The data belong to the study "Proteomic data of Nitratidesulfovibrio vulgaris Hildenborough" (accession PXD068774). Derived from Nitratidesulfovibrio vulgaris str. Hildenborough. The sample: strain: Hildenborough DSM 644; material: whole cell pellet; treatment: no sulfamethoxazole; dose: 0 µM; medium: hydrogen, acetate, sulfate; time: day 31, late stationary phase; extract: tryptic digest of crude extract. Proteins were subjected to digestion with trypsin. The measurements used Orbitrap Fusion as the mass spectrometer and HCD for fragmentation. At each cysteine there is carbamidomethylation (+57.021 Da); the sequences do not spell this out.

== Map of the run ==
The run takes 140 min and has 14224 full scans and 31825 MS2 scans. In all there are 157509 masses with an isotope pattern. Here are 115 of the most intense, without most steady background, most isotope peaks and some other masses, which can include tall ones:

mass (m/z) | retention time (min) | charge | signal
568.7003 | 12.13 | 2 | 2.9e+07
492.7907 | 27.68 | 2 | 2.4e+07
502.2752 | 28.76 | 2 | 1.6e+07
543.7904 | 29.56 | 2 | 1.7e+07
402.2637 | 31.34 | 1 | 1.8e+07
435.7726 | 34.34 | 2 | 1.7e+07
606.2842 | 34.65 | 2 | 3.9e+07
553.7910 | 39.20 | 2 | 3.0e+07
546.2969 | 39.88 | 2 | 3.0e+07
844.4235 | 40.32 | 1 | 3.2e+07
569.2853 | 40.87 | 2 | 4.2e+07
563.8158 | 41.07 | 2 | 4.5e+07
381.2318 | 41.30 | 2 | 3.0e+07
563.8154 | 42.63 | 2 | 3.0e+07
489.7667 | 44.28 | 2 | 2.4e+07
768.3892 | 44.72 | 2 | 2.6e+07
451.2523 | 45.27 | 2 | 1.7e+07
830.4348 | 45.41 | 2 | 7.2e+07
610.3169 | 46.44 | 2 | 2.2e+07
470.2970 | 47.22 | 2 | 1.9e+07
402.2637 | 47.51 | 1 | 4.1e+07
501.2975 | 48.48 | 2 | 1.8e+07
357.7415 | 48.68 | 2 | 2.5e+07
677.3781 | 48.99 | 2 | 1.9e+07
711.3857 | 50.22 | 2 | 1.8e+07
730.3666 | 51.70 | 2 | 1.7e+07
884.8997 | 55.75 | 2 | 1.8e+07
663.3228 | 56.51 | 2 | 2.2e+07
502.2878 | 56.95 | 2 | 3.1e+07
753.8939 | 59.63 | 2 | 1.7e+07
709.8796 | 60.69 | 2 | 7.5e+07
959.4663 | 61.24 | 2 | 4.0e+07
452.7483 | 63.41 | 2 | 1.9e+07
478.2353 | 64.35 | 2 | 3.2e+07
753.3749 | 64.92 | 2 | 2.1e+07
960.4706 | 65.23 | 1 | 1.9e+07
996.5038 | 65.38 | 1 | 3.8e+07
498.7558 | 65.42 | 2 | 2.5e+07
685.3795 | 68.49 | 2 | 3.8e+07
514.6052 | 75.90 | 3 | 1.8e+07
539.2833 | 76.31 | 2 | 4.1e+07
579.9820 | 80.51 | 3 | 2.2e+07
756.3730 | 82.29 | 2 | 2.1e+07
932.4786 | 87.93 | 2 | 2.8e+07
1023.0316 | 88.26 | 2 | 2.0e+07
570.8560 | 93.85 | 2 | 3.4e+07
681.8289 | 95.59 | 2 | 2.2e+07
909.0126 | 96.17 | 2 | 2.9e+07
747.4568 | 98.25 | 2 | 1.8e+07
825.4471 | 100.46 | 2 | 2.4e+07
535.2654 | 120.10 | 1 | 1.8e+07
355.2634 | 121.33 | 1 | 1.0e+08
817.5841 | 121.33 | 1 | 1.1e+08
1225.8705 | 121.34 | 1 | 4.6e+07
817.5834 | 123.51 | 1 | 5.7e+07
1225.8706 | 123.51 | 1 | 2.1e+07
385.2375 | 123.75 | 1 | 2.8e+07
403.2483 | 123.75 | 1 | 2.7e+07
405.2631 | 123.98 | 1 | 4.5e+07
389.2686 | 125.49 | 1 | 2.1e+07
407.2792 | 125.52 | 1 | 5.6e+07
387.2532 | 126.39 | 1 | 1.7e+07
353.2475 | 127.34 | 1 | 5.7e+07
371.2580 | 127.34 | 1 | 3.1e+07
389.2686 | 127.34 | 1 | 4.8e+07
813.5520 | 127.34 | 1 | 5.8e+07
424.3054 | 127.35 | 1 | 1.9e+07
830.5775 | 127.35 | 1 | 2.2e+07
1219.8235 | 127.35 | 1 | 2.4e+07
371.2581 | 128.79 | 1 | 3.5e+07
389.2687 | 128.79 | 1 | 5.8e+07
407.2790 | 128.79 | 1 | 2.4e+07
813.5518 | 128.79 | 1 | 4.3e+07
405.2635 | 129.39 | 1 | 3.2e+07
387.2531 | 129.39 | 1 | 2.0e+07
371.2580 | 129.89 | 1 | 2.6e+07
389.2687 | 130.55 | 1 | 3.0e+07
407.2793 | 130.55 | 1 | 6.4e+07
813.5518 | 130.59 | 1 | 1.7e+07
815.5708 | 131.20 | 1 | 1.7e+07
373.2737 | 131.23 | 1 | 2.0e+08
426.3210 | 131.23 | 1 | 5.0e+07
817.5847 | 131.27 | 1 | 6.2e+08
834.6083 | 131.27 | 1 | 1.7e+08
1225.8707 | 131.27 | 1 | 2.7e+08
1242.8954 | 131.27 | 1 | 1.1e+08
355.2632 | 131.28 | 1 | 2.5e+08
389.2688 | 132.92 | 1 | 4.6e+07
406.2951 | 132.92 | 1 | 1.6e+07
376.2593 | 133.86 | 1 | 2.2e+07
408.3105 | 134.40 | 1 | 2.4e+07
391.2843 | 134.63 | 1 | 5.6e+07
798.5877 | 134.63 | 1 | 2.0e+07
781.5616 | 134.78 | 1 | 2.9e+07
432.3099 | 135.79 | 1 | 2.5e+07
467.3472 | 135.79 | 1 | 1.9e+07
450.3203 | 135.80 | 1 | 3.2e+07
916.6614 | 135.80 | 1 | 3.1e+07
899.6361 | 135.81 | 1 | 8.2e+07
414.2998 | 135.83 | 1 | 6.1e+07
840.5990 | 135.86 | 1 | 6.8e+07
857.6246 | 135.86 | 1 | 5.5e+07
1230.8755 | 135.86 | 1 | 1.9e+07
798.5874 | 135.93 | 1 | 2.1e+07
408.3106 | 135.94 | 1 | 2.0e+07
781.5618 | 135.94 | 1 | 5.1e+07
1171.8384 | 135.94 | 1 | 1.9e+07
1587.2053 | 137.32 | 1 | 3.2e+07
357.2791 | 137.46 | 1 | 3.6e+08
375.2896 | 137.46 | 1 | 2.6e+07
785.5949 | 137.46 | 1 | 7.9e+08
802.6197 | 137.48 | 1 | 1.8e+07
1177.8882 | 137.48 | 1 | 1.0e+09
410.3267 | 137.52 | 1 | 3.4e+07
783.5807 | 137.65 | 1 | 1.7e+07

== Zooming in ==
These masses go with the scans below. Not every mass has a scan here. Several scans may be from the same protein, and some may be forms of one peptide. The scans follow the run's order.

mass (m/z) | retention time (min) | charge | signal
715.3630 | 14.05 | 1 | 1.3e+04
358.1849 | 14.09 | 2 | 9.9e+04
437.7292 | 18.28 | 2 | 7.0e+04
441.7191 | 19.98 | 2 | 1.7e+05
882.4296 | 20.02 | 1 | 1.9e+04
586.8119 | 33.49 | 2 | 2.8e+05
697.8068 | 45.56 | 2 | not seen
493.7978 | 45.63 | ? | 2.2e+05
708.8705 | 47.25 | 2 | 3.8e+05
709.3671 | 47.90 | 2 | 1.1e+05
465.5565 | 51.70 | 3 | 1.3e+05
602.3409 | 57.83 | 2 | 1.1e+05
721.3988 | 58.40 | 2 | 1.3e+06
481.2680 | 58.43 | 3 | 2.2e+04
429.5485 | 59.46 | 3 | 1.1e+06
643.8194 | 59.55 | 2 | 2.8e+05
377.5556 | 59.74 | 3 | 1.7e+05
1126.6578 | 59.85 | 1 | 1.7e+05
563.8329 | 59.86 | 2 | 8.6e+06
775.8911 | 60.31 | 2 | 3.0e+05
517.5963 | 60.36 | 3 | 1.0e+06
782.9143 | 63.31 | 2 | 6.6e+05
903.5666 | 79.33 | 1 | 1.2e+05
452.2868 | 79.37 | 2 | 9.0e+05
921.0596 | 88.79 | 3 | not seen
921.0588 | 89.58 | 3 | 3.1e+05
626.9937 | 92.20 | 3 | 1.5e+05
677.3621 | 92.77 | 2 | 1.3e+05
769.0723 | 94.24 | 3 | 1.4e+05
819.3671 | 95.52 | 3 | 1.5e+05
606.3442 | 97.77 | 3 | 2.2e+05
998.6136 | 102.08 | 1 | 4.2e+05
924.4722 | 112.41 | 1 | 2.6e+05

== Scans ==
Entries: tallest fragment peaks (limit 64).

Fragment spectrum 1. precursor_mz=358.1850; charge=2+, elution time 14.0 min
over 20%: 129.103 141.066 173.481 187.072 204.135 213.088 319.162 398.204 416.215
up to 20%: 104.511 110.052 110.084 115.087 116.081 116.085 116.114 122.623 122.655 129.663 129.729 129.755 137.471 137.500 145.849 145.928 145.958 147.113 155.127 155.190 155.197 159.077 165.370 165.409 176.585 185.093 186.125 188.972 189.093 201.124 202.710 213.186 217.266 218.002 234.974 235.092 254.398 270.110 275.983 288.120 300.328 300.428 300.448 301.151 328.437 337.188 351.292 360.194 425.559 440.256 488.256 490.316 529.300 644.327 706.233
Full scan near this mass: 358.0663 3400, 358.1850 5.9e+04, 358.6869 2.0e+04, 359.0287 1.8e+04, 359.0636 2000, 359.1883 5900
Ranked matches:
* ADIPDGK: very strong, 99%
Source protein: phosphoenolpyruvate--glycerone phosphotransferase (DVU_0979, Q72DF0)
Assigned peaks: y1 +K = 147.113, y2 +G = 204.135, y3 +D = 319.162, y4 +P = 416.215, y5 +I = 529.300, y6 +D = 644.327, b2 +AD = 187.072, y1-H2O = 129.103, y2-H2O = 186.125, y3-H2O = 301.151, y4-H2O = 398.204, a2 = 159.077, PD-CO internal = 185.093, PD internal = 213.088, PDG internal = 270.110

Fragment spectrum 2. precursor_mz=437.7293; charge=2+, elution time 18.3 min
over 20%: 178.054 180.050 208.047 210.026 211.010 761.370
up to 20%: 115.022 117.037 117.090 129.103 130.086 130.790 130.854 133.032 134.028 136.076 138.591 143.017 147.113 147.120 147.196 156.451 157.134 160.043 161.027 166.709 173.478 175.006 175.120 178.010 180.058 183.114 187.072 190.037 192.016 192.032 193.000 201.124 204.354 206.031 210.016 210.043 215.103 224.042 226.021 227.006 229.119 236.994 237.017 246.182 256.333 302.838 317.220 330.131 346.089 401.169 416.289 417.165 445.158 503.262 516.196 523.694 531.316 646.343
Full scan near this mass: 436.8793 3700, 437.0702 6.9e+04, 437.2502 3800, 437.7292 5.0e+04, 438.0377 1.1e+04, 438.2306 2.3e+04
Ranked matches:
* IDDDVAVK: very strong, 99%
Source protein: phosphoenolpyruvate--glycerone phosphotransferase (DVU_0979, Q72DF0)
Assigned peaks: y1 +K = 147.113, y2 +V = 246.182, y3 +A = 317.220, y4 +V = 416.289, y5 +D = 531.316, y6 +D = 646.343, y7 +D = 761.370, b2 +ID = 229.119, y1-H2O = 129.103, y1-NH3 = 130.086, a2 = 201.124

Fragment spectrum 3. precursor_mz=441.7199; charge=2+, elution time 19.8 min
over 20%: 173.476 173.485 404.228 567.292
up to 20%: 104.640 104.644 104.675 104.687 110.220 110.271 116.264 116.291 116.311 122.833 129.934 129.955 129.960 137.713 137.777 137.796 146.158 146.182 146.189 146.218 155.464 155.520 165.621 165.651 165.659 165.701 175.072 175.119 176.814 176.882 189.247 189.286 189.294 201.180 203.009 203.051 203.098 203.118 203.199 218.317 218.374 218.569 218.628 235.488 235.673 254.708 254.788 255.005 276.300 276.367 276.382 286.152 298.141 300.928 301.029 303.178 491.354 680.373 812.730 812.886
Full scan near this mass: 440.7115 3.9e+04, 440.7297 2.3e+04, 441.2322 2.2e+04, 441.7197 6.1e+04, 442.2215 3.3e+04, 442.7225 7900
Ranked matches:
* DSLYTAGR: very strong, 99%
Source protein: phosphoenolpyruvate--glycerone phosphotransferase (DVU_0979, Q72DF0)
Assigned peaks: y1 +R = 175.119, y3 +AG = 303.178, y4 +T = 404.228, y5 +Y = 567.292, y6 +L = 680.373, y3-NH3 = 286.152, b3-H2O = 298.141, a2 = 175.072

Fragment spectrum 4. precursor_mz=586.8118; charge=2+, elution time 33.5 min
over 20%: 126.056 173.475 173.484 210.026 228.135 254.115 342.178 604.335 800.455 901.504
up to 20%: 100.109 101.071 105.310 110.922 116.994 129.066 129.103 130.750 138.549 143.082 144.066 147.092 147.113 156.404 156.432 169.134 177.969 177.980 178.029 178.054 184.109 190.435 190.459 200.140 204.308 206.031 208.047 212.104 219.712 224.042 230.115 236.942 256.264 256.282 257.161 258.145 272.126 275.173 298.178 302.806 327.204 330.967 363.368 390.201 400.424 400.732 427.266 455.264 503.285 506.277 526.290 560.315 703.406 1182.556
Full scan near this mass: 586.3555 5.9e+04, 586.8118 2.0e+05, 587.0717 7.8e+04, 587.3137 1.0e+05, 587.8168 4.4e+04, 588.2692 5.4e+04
Ranked matches:
* (+42.01)-TQTPVTLDQK: very strong, 99%
Source protein: TPR domain protein (DVU_0902, Q72DM7)
Assigned peaks: y1 +K = 147.113, y2 +Q = 275.173, y3 +D = 390.201, y4 +L = 503.285, y5 +T = 604.335, y6 +V = 703.406, y7 +P = 800.455, y7++ = 400.732, y8 +T = 901.504, b1 +(+42.01)-T = 144.066, b2 +Q = 272.126, y1-H2O = 129.103, y2-H2O = 257.161, y2-NH3 = 258.145, y9-H2O++ = 506.277, b2-H2O = 254.115, QT-H2O internal = 212.104, QT internal = 230.115, TPV internal = 298.178, PVTLD internal = 526.290, Q immonium = 101.071

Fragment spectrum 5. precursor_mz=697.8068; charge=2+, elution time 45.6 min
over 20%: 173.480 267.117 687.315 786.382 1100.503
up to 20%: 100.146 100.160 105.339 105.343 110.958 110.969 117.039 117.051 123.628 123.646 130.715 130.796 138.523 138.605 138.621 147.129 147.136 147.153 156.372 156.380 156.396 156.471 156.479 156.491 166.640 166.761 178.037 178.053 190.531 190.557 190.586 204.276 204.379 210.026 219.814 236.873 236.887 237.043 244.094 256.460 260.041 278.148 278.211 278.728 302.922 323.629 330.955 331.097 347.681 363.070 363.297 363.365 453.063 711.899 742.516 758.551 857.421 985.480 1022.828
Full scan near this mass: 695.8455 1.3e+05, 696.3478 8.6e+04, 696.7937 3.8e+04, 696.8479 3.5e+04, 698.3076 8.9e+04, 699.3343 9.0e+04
Ranked matches:
* MYDQAVEYYGR: very strong, 99%
Source protein: TPR domain protein (DVU_0902, Q72DM7)
Assigned peaks: y5 = 687.315, y6 +V = 786.382, y7 +A = 857.421, y8 +Q = 985.480, y9 +D = 1100.503, a2 = 267.117

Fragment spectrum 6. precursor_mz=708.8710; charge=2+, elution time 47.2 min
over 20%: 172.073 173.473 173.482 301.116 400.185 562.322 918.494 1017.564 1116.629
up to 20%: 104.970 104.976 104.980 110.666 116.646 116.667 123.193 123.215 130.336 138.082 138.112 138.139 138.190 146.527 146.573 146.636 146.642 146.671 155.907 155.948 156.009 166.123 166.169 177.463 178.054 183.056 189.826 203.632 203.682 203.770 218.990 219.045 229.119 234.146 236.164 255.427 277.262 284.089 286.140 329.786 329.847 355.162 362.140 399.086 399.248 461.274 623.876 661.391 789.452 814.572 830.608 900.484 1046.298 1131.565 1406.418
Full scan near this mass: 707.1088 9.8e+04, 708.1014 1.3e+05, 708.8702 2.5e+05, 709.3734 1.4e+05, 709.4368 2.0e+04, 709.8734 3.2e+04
Ranked matches:
* NGEVVEQVTGAVSK: very strong, 99%
Source protein: Thioredoxin (trx, Q72B01)
Assigned peaks: y2 +SK = 234.146, y5 +GAV = 461.274, y6 +T = 562.322, y7 +V = 661.391, y8 +Q = 789.452, y9 +E = 918.494, y10 +V = 1017.564, y11 +V = 1116.629, b2 +NG = 172.073, b3 +E = 301.116, b4 +V = 400.185, y9-H2O = 900.484, b3-NH3 = 284.089, EV internal = 229.119, GEV internal = 286.140

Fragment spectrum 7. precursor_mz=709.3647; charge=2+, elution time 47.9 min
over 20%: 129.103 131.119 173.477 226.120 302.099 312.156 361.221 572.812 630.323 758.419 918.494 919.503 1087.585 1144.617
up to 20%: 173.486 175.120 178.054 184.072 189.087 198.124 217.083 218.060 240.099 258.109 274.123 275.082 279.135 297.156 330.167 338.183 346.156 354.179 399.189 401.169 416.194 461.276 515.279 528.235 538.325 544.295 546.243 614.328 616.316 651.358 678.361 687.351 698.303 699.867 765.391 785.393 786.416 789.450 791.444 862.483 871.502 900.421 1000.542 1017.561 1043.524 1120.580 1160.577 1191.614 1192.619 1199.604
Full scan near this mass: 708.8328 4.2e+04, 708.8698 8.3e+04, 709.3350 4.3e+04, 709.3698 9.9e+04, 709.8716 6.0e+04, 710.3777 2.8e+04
Relative to scan 6, the neutral mass is about 0.99 Da heavier. Shared peaks include scan 6's y5, y8, y9 and y10. Moved by the same mass: scan 6's b3 to 302.099, b4 to 401.169.
Ranked matches:
* N(+0.98)GEVVEQVTGAVSK: moderate, 70%
* anything else: very weak, 30%
Source protein: Thioredoxin (trx, Q72B01), if the peptide is right
Assigned peaks: y5 = 461.276, y8 +QVT = 789.450, y9 +E = 918.494, y10 +V = 1017.561, b3 +N(+0.98)GE = 302.099, b4 +V = 401.169, y1-H2O = 129.103, y10-NH3 = 1000.542

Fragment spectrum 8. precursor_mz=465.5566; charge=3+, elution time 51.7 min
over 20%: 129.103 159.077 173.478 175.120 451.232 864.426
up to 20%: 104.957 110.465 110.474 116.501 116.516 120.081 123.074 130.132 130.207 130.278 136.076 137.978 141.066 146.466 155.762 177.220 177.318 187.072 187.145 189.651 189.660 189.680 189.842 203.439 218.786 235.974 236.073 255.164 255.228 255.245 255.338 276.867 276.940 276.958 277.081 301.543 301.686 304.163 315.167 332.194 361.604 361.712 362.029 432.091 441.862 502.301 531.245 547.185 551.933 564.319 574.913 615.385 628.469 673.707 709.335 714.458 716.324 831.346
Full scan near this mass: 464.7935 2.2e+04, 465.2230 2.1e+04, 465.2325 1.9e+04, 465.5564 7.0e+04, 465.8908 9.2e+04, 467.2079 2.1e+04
Ranked matches:
* GETDKADNIFER: very strong, 99%
Source protein: TPR domain protein (DVU_0902, Q72DM7)
Assigned peaks: y1 +R = 175.120, y2 +E = 304.163, y3 +F = 451.232, y4 +I = 564.319, y7 +ADN = 864.426, b2 +GE = 187.072, b5 +TDK = 531.245, b8 +ADN = 831.346, a2 = 159.077, DKA internal = 315.167, F immonium = 120.081
Probably co-isolated: ITVLGIQGK/2 at m/z 464.79, with y3 = 332.194, y5 = 502.301, y6 = 615.385, y7 = 714.458

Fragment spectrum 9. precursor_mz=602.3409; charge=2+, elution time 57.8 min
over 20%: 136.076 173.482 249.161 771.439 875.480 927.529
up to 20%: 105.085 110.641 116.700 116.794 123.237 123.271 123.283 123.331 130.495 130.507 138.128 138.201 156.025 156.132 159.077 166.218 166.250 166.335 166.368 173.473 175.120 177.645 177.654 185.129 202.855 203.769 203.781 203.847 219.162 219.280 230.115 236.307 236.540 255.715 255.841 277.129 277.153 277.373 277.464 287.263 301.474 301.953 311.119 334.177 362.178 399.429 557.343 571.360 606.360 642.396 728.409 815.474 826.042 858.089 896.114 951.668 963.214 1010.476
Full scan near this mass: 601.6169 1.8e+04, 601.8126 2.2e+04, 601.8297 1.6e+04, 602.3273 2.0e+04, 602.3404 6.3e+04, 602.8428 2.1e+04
Ranked matches:
* YIGVEAPSLVR: very strong, 99%
Source protein: Transcriptional regulator, MarR family (DVU_0063, Q72G00)
Assigned peaks: y1 +R = 175.120, y5 = 571.360, y6 +A = 642.396, y7 +E = 771.439, y9 +GV = 927.529, b2 +YI = 277.153, b3 +G = 334.177, a2 = 249.161, Y immonium = 136.076

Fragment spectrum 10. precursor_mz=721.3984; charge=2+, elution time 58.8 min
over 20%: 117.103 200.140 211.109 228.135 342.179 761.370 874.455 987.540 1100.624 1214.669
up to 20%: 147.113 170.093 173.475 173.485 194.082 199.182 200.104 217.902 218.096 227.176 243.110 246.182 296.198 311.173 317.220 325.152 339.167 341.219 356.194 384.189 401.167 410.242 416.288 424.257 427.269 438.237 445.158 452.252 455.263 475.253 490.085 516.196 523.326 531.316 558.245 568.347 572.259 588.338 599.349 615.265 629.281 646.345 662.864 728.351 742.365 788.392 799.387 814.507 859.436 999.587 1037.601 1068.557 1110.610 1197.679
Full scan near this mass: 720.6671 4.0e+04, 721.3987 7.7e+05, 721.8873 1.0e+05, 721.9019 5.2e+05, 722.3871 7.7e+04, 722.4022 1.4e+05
Compared with scan 2, the neutral mass is about 567.34 Da heavier. Recurring here: that scan's y1, y2, y3, y4, y5, y6 and y7.
Ranked matches:
* VQNILIDDDVAVK: very strong, 99%
Source protein: phosphoenolpyruvate--glycerone phosphotransferase (DVU_0979, Q72DF0)
Assigned peaks: y1 +K = 147.113, y2 +V = 246.182, y3 +A = 317.220, y4 +V = 416.288, y5 +D = 531.316, y6 +D = 646.345, y7 +D = 761.370, y8 +I = 874.455, y9 +L = 987.540, y10 +I = 1100.624, y11 +N = 1214.669, b2 +VQ = 228.135, b3 +N = 342.179, b4 +I = 455.263, b5 +L = 568.347, y12-H2O++ = 662.864, b2-NH3 = 211.109, b3-NH3 = 325.152, b4-NH3 = 438.237, a2 = 200.140, a4 = 427.269, IL-CO internal = 199.182, IL internal = 227.176, QN internal = 243.110, NIL internal = 341.219, QNI internal = 356.194, DDVA internal = 401.167, DDDV internal = 445.158

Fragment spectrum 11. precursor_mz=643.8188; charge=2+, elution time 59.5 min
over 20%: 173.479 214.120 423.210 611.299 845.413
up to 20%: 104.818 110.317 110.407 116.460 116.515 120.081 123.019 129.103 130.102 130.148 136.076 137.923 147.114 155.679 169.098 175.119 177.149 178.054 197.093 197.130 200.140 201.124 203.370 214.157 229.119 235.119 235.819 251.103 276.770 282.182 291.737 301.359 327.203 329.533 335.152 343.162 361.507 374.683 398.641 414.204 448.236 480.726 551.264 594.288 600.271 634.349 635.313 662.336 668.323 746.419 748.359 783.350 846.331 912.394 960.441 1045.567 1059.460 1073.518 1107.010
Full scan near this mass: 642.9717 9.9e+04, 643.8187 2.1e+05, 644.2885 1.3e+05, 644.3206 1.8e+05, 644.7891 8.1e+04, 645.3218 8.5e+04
Ranked matches:
* VNIDPHYICR: very strong, 99%
Source protein: phosphoenolpyruvate--glycerone phosphotransferase (DVU_0979, Q72DF0)
Assigned peaks: y1 +R = 175.119, y2 +C = 335.152, y3 +I = 448.236, y4 +Y = 611.299, y5 +H = 748.359, y5++ = 374.683, y6 +P = 845.413, y6++ = 423.210, y7 +D = 960.441, y7++ = 480.726, y8 +I = 1073.518, y9++ +N = 594.288, b2 +VN = 214.120, b3 +I = 327.203, b2-NH3 = 197.093, p-NH3++ = 635.313, ID-CO internal = 201.124, ID internal = 229.119, PH internal = 235.119, NID internal = 343.162, Y immonium = 136.076

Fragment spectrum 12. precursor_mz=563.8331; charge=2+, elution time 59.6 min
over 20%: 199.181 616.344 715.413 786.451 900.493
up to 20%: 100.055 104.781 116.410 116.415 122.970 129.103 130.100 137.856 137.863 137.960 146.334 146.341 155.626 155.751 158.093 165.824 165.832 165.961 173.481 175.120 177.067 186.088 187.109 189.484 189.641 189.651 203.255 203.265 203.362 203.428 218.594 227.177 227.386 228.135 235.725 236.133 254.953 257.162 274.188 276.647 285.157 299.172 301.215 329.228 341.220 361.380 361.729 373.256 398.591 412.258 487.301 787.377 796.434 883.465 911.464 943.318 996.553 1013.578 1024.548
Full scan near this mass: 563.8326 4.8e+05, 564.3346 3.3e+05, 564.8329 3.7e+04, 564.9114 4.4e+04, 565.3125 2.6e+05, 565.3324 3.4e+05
Ranked matches:
* LINAVENVVR: very strong, 99%
Source protein: phosphoenolpyruvate--glycerone phosphotransferase (DVU_0979, Q72DF0)
Assigned peaks: y1 +R = 175.120, y2 +V = 274.188, y3 +V = 373.256, y4 +N = 487.301, y5 +E = 616.344, y6 +V = 715.413, y7 +A = 786.451, y8 +N = 900.493, y9 +I = 1013.578, b2 +LI = 227.177, b3 +N = 341.220, b4 +A = 412.258, y1-NH3 = 158.093, y2-NH3 = 257.162, y8-NH3 = 883.465, y9-NH3 = 996.553, a2 = 199.181, NA internal = 186.088, IN internal = 228.135, NAV internal = 285.157, INA internal = 299.172

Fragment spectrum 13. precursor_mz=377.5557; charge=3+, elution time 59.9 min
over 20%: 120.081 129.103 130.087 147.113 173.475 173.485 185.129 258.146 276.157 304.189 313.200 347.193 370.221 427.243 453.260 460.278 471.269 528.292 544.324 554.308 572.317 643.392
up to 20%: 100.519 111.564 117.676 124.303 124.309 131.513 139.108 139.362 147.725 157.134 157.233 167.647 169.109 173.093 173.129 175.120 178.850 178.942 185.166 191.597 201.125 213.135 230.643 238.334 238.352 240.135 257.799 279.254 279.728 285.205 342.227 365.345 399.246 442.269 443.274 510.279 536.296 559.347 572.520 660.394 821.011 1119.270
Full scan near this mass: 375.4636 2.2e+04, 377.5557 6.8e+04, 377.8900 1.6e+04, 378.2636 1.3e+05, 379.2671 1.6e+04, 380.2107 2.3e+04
Ranked matches:
* RGVGTTVLAEK: very strong, 99%
Source protein: phosphoenolpyruvate--glycerone phosphotransferase (DVU_0979, Q72DF0)
Assigned peaks: y1 +K = 147.113, y2 +E = 276.157, y3 +A = 347.193, y4 +L = 460.278, y4++ = 230.643, y5 +V = 559.347, y6 +T = 660.394, b3 +RGV = 313.200, b4 +G = 370.221, b5 +T = 471.269, b6 +T = 572.317, y1-H2O = 129.103, y1-NH3 = 130.087, y2-H2O = 258.146, y4-H2O = 442.269, b5-H2O = 453.260, b6-H2O = 554.308, a3 = 285.205, a4 = 342.227, a5 = 443.274, a6 = 544.324, LA-CO internal = 157.134, TV-CO internal = 173.129, LA internal = 185.129, TV internal = 201.125

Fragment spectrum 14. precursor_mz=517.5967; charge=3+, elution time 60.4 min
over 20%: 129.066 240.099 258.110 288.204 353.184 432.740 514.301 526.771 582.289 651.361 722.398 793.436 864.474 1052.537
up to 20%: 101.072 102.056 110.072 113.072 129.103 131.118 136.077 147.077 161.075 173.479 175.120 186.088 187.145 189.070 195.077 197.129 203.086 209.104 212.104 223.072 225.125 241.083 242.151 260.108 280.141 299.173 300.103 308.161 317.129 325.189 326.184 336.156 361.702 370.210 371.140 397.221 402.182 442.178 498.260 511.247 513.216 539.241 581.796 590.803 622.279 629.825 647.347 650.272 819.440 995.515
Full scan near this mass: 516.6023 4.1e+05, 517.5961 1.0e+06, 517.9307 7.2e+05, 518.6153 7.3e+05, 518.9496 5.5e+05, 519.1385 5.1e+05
Ranked matches:
* EQLQGMAAAHPELR: very strong, 99%
Source protein: phosphoenolpyruvate--glycerone phosphotransferase (DVU_0979, Q72DF0)
Assigned peaks: y1 +R = 175.120, y2 +L = 288.204, y4 +PE = 514.301, y5 +H = 651.361, y5++ = 326.184, y6 +A = 722.398, y6++ = 361.702, y7 +A = 793.436, y7++ = 397.221, y8 +A = 864.474, y8++ = 432.740, y9 +M = 995.515, y9++ = 498.260, y10 +G = 1052.537, y10++ = 526.771, y11++ +Q = 590.803, y12++ +L = 647.347, b2 +EQ = 258.110, y11-H2O++ = 581.796, y11-NH3++ = 582.289, b2-H2O = 240.099, b2-NH3 = 241.083, b3-H2O = 353.184, a1 = 102.056, GM-CO internal = 161.075, QG internal = 186.088, GM internal = 189.070, MA internal = 203.086, AH internal = 209.104, QL internal = 242.151, GMA internal = 260.108, AAH internal = 280.141, LQG internal = 299.173, QGM internal = 317.129, QLQ internal = 370.210, Q immonium = 101.072, H immonium = 110.072

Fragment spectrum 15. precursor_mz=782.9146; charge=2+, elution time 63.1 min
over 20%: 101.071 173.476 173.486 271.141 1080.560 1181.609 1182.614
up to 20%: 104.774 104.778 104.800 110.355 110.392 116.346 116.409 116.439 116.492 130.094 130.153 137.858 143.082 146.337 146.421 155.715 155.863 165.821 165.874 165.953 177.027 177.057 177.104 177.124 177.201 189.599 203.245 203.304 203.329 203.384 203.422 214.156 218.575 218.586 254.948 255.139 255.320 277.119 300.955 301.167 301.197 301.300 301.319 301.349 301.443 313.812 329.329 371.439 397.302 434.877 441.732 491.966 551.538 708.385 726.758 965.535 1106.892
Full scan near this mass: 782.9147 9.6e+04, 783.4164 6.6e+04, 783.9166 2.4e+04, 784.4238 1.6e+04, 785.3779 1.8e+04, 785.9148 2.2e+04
Ranked matches:
* AAQITDATFEASVLK: strong, 90%
Source protein: Thioredoxin (trx, Q72B01)
Assigned peaks: y9 = 965.535, y10 +D = 1080.560, y11 +T = 1181.609, b2 +AA = 143.082, b3 +Q = 271.141, Q immonium = 101.071, y11 isotope = 1182.614

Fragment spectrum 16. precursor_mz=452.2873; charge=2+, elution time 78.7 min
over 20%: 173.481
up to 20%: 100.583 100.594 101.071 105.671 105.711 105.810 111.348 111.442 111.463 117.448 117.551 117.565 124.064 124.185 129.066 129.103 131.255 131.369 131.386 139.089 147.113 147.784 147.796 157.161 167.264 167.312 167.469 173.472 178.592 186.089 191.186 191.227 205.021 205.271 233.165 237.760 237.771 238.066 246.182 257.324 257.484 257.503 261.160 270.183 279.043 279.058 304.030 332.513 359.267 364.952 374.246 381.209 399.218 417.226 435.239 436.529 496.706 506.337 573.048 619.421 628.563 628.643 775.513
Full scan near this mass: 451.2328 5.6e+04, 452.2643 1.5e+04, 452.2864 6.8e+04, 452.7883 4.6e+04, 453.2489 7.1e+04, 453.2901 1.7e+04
Ranked matches:
* GAGVLFIVK: very strong, 99%
Source protein: phosphoenolpyruvate--glycerone phosphotransferase (DVU_0979, Q72DF0)
Assigned peaks: y1 +K = 147.113, y2 +V = 246.182, y3 +I = 359.267, y4 +F = 506.337, y5 +L = 619.421, y7 +GV = 775.513, b2 +GA = 129.066, b3 +G = 186.089, y1-H2O = 129.103, a2 = 101.071, GVL internal = 270.183, LFI internal = 374.246

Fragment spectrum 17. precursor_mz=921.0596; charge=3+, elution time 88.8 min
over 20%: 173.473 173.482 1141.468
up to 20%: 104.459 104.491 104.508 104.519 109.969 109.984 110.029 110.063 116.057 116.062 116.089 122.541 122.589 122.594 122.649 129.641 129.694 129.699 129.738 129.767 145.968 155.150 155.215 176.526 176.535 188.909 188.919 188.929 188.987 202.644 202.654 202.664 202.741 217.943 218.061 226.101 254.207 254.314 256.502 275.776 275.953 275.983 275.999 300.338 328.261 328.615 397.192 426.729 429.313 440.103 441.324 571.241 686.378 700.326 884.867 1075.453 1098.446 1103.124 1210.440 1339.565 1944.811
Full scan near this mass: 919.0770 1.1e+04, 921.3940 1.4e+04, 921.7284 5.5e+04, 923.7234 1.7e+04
Ranked matches:
* GMLDGACPGEVFTSPTPDQMYECAK: weak, 60%
* anything else: weak, 40%
Source protein: phosphoenolpyruvate--glycerone phosphotransferase (DVU_0979, Q72DF0), if the peptide is right
Assigned peaks: y9 = 1141.468, y9++ = 571.241, y11 +PT = 1339.565

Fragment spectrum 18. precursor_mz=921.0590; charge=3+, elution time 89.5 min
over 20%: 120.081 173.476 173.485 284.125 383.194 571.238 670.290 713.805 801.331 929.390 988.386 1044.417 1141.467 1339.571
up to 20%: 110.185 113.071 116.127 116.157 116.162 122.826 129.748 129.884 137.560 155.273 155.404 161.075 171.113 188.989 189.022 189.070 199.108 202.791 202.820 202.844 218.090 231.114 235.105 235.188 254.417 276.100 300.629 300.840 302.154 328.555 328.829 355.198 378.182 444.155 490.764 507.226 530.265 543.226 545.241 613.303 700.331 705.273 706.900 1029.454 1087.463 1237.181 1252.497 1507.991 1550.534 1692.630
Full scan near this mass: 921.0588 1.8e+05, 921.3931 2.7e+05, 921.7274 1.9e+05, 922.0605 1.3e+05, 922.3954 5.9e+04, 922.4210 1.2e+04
Ranked matches:
* GMLDGACPGEVFTSPTPDQMYECAK: very strong, 99%
Source protein: phosphoenolpyruvate--glycerone phosphotransferase (DVU_0979, Q72DF0)
Assigned peaks: y3 +CAK = 378.182, y4 +E = 507.226, y5 +Y = 670.290, y6 +M = 801.331, y7 +Q = 929.390, y8 +D = 1044.417, y9 +P = 1141.467, y9++ = 571.238, y11 +PT = 1339.571, y12++ +S = 713.805, b2 +GM = 189.070, b3 +L = 302.154, b6 +DGA = 545.241, b7 +C = 705.273, b10 +PGE = 988.386, b11 +V = 1087.463, a2 = 161.075, PT-CO internal = 171.113, PT internal = 199.108, PGE internal = 284.125, PGEV internal = 383.194, CPGE internal = 444.155, PGEVF internal = 530.265, F immonium = 120.081

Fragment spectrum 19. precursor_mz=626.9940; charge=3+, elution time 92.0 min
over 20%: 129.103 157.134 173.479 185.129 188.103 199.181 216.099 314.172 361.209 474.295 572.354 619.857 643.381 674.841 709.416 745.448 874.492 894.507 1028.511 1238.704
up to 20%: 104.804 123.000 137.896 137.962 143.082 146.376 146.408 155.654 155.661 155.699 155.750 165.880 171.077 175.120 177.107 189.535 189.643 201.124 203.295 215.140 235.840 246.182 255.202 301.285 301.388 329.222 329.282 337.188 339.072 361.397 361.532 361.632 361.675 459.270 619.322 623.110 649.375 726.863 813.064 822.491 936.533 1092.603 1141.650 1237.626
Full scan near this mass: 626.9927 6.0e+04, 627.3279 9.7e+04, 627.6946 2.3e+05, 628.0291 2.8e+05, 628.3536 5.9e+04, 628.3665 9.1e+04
Ranked matches:
* ALELSQGDENLHLNVAR: very strong, 99%
Source protein: TPR domain protein (DVU_0902, Q72DM7)
Assigned peaks: y1 +R = 175.120, y4 +NVA = 459.270, y5 +L = 572.354, y6 +H = 709.416, y7 +L = 822.491, y8 +N = 936.533, y11 +GDE = 1237.626, y11++ = 619.322, y13++ +SQ = 726.863, b2 +AL = 185.129, b3 +E = 314.172, y12-NH3++ = 674.841, a2 = 157.134
Probably co-isolated: NTSLKVPPGIEGTIIDVK/3 at m/z 627.69, with b2 = 216.099, y2 = 246.182, y3 = 361.209, y4 = 474.295, b6 = 643.381, y7 = 745.448, y8 = 874.492, b9 = 894.507, y11 = 1141.650, y12 = 1238.704

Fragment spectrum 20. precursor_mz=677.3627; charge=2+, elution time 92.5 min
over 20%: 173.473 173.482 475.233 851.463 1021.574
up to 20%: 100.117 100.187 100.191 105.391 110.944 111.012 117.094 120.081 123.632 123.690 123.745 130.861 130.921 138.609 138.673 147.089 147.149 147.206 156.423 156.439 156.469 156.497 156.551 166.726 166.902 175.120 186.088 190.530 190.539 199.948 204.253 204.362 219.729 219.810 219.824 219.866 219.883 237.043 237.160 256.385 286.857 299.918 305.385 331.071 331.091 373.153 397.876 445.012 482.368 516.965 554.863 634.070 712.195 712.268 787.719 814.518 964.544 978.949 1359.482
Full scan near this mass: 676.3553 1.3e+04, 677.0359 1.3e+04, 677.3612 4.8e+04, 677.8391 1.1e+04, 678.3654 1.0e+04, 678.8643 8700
Ranked matches:
* ANFGIGLTYLER: strong, 90%
Source protein: TPR domain protein (DVU_0902, Q72DM7)
Assigned peaks: y1 +R = 175.120, y7 = 851.463, y8 +I = 964.544, y9 +G = 1021.574, b2 +AN = 186.088, b4-NH3 = 373.153, F immonium = 120.081

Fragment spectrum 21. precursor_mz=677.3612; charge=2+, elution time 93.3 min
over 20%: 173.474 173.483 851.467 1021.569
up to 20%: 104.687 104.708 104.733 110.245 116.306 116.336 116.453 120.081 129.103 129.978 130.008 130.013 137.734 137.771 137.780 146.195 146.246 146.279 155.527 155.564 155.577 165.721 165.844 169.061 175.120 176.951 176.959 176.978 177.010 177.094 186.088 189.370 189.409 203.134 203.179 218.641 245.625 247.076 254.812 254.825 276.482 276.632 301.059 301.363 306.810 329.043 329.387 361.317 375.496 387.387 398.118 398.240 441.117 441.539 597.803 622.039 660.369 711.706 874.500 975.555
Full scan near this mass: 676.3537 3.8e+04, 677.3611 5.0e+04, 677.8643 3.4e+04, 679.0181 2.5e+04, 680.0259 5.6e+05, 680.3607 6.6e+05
The same precursor as scan 20. Shared peaks include that scan's b2, y1, y7 and y9.
Ranked matches:
* ANFGIGLTYLER: strong, 90%
Source protein: TPR domain protein (DVU_0902, Q72DM7)
Assigned peaks: y1 +R = 175.120, y7 = 851.467, y9 +GI = 1021.569, b2 +AN = 186.088, b2-NH3 = 169.061, F immonium = 120.081

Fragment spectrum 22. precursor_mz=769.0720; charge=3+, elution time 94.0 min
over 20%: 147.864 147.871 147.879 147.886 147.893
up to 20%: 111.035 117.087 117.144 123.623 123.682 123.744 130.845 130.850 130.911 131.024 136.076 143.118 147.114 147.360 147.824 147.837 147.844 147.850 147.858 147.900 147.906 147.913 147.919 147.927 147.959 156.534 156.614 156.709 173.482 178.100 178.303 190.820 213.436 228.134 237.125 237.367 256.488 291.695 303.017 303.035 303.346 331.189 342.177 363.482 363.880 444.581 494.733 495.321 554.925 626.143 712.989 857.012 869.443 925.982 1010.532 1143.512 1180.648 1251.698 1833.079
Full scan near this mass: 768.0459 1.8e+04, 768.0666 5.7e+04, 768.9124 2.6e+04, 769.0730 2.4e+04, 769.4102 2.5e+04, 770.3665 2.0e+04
Relative to scan 10, this peptide measures about 863.41 Da heavier. The peaks in common include that scan's b2 and b3. Shifted by that mass: that scan's y1 to 1010.532 (y9 here), y3 to 1180.648 (y11 here).
Ranked matches:
* VQNILIDDDVAVKDSLYTAGR: strong, 90%
Source protein: phosphoenolpyruvate--glycerone phosphotransferase (DVU_0979, Q72DF0)
Assigned peaks: y9 = 1010.532, y11 +AV = 1180.648, y16++ = 869.443, y17++ +L = 925.982, b2 +VQ = 228.134, b3 +N = 342.177, Y immonium = 136.076

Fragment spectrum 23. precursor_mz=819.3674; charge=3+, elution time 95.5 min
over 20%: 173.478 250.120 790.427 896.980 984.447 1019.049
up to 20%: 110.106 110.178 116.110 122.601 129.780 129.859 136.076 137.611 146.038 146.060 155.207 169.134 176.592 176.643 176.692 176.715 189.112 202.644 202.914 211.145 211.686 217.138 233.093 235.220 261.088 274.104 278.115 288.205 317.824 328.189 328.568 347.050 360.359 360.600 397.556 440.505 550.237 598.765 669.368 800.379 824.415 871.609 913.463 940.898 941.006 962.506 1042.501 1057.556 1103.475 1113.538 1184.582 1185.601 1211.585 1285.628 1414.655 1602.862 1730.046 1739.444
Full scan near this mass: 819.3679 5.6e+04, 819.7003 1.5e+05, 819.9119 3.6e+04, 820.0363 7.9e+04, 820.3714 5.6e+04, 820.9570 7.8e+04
Ranked matches:
* NYTGDVMNFETAAELCHADGIK: strong, 90%
Source protein: phosphoenolpyruvate--glycerone phosphotransferase (DVU_0979, Q72DF0)
Assigned peaks: y7 = 800.379, y8 +L = 913.463, y9 +E = 1042.501, y10 +A = 1113.538, y11 +A = 1184.582, y12 +T = 1285.628, y13 +E = 1414.655, b2 +NY = 278.115, b2-NH3 = 261.088, a2 = 250.120, TGD internal = 274.104, Y immonium = 136.076

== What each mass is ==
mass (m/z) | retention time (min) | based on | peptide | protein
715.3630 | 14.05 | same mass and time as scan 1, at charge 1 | ADIPDGK | phosphoenolpyruvate--glycerone phosphotransferase (Q72DF0)
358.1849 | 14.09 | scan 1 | ADIPDGK | phosphoenolpyruvate--glycerone phosphotransferase (Q72DF0)
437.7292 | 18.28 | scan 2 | IDDDVAVK | phosphoenolpyruvate--glycerone phosphotransferase (Q72DF0)
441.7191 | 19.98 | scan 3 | DSLYTAGR | phosphoenolpyruvate--glycerone phosphotransferase (Q72DF0)
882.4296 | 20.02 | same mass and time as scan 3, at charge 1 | DSLYTAGR | phosphoenolpyruvate--glycerone phosphotransferase (Q72DF0)
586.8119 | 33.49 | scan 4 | (+42.01)-TQTPVTLDQK | TPR domain protein (Q72DM7)
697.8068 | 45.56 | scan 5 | MYDQAVEYYGR | TPR domain protein (Q72DM7)
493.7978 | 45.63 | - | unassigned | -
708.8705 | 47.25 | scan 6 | NGEVVEQVTGAVSK | trx
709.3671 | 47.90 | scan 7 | N(+0.98)GEVVEQVTGAVSK (uncertain) | trx, if the peptide is right
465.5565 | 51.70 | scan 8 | GETDKADNIFER | TPR domain protein (Q72DM7)
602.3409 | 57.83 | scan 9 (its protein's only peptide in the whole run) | YIGVEAPSLVR | Transcriptional regulator, MarR family (Q72G00) (rests on one peptide)
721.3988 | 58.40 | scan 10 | VQNILIDDDVAVK | phosphoenolpyruvate--glycerone phosphotransferase (Q72DF0)
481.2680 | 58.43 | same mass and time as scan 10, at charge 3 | VQNILIDDDVAVK | phosphoenolpyruvate--glycerone phosphotransferase (Q72DF0)
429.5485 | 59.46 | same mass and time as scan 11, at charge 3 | VNIDPHYICR | phosphoenolpyruvate--glycerone phosphotransferase (Q72DF0)
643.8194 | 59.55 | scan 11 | VNIDPHYICR | phosphoenolpyruvate--glycerone phosphotransferase (Q72DF0)
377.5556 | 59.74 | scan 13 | RGVGTTVLAEK | phosphoenolpyruvate--glycerone phosphotransferase (Q72DF0)
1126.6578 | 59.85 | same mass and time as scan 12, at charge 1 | LINAVENVVR | phosphoenolpyruvate--glycerone phosphotransferase (Q72DF0)
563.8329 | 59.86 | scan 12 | LINAVENVVR | phosphoenolpyruvate--glycerone phosphotransferase (Q72DF0)
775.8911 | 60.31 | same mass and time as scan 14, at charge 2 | EQLQGMAAAHPELR | phosphoenolpyruvate--glycerone phosphotransferase (Q72DF0)
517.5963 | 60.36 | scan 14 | EQLQGMAAAHPELR | phosphoenolpyruvate--glycerone phosphotransferase (Q72DF0)
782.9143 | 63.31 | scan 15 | AAQITDATFEASVLK | trx
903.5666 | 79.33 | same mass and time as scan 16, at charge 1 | GAGVLFIVK | phosphoenolpyruvate--glycerone phosphotransferase (Q72DF0)
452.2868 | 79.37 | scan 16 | GAGVLFIVK | phosphoenolpyruvate--glycerone phosphotransferase (Q72DF0)
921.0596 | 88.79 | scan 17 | GMLDGACPGEVFTSPTPDQMYECAK (uncertain) | phosphoenolpyruvate--glycerone phosphotransferase (Q72DF0), if the peptide is right
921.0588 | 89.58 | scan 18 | GMLDGACPGEVFTSPTPDQMYECAK | phosphoenolpyruvate--glycerone phosphotransferase (Q72DF0)
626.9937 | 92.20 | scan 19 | ALELSQGDENLHLNVAR | TPR domain protein (Q72DM7)
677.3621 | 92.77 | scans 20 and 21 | ANFGIGLTYLER | TPR domain protein (Q72DM7)
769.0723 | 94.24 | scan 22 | VQNILIDDDVAVKDSLYTAGR | phosphoenolpyruvate--glycerone phosphotransferase (Q72DF0)
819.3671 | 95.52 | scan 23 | NYTGDVMNFETAAELCHADGIK | phosphoenolpyruvate--glycerone phosphotransferase (Q72DF0)
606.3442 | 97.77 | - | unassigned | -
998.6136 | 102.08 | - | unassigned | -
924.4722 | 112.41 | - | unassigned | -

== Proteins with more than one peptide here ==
- Scans 1, 2, 3, 10, 11, 12, 13, 14, 16, 18, 22 and 23: 12 peptides of phosphoenolpyruvate--glycerone phosphotransferase (DVU_0979, Q72DF0). These scans cover residues 4-44, 66-90 and 95-157 of its 354 residues. Scan 17 may belong here too.
- Scans 4, 5, 8, 19, 20 and 21: 5 peptides of TPR domain protein (DVU_0902, Q72DM7). These scans cover residues 2-11, 137-160 and 188-215 of its 285 residues.
- Scans 6 and 15: 2 peptides of Thioredoxin (trx, Q72B01). These scans cover residues 2-16 and 81-94 of its 107 residues. Scan 7 may belong here too.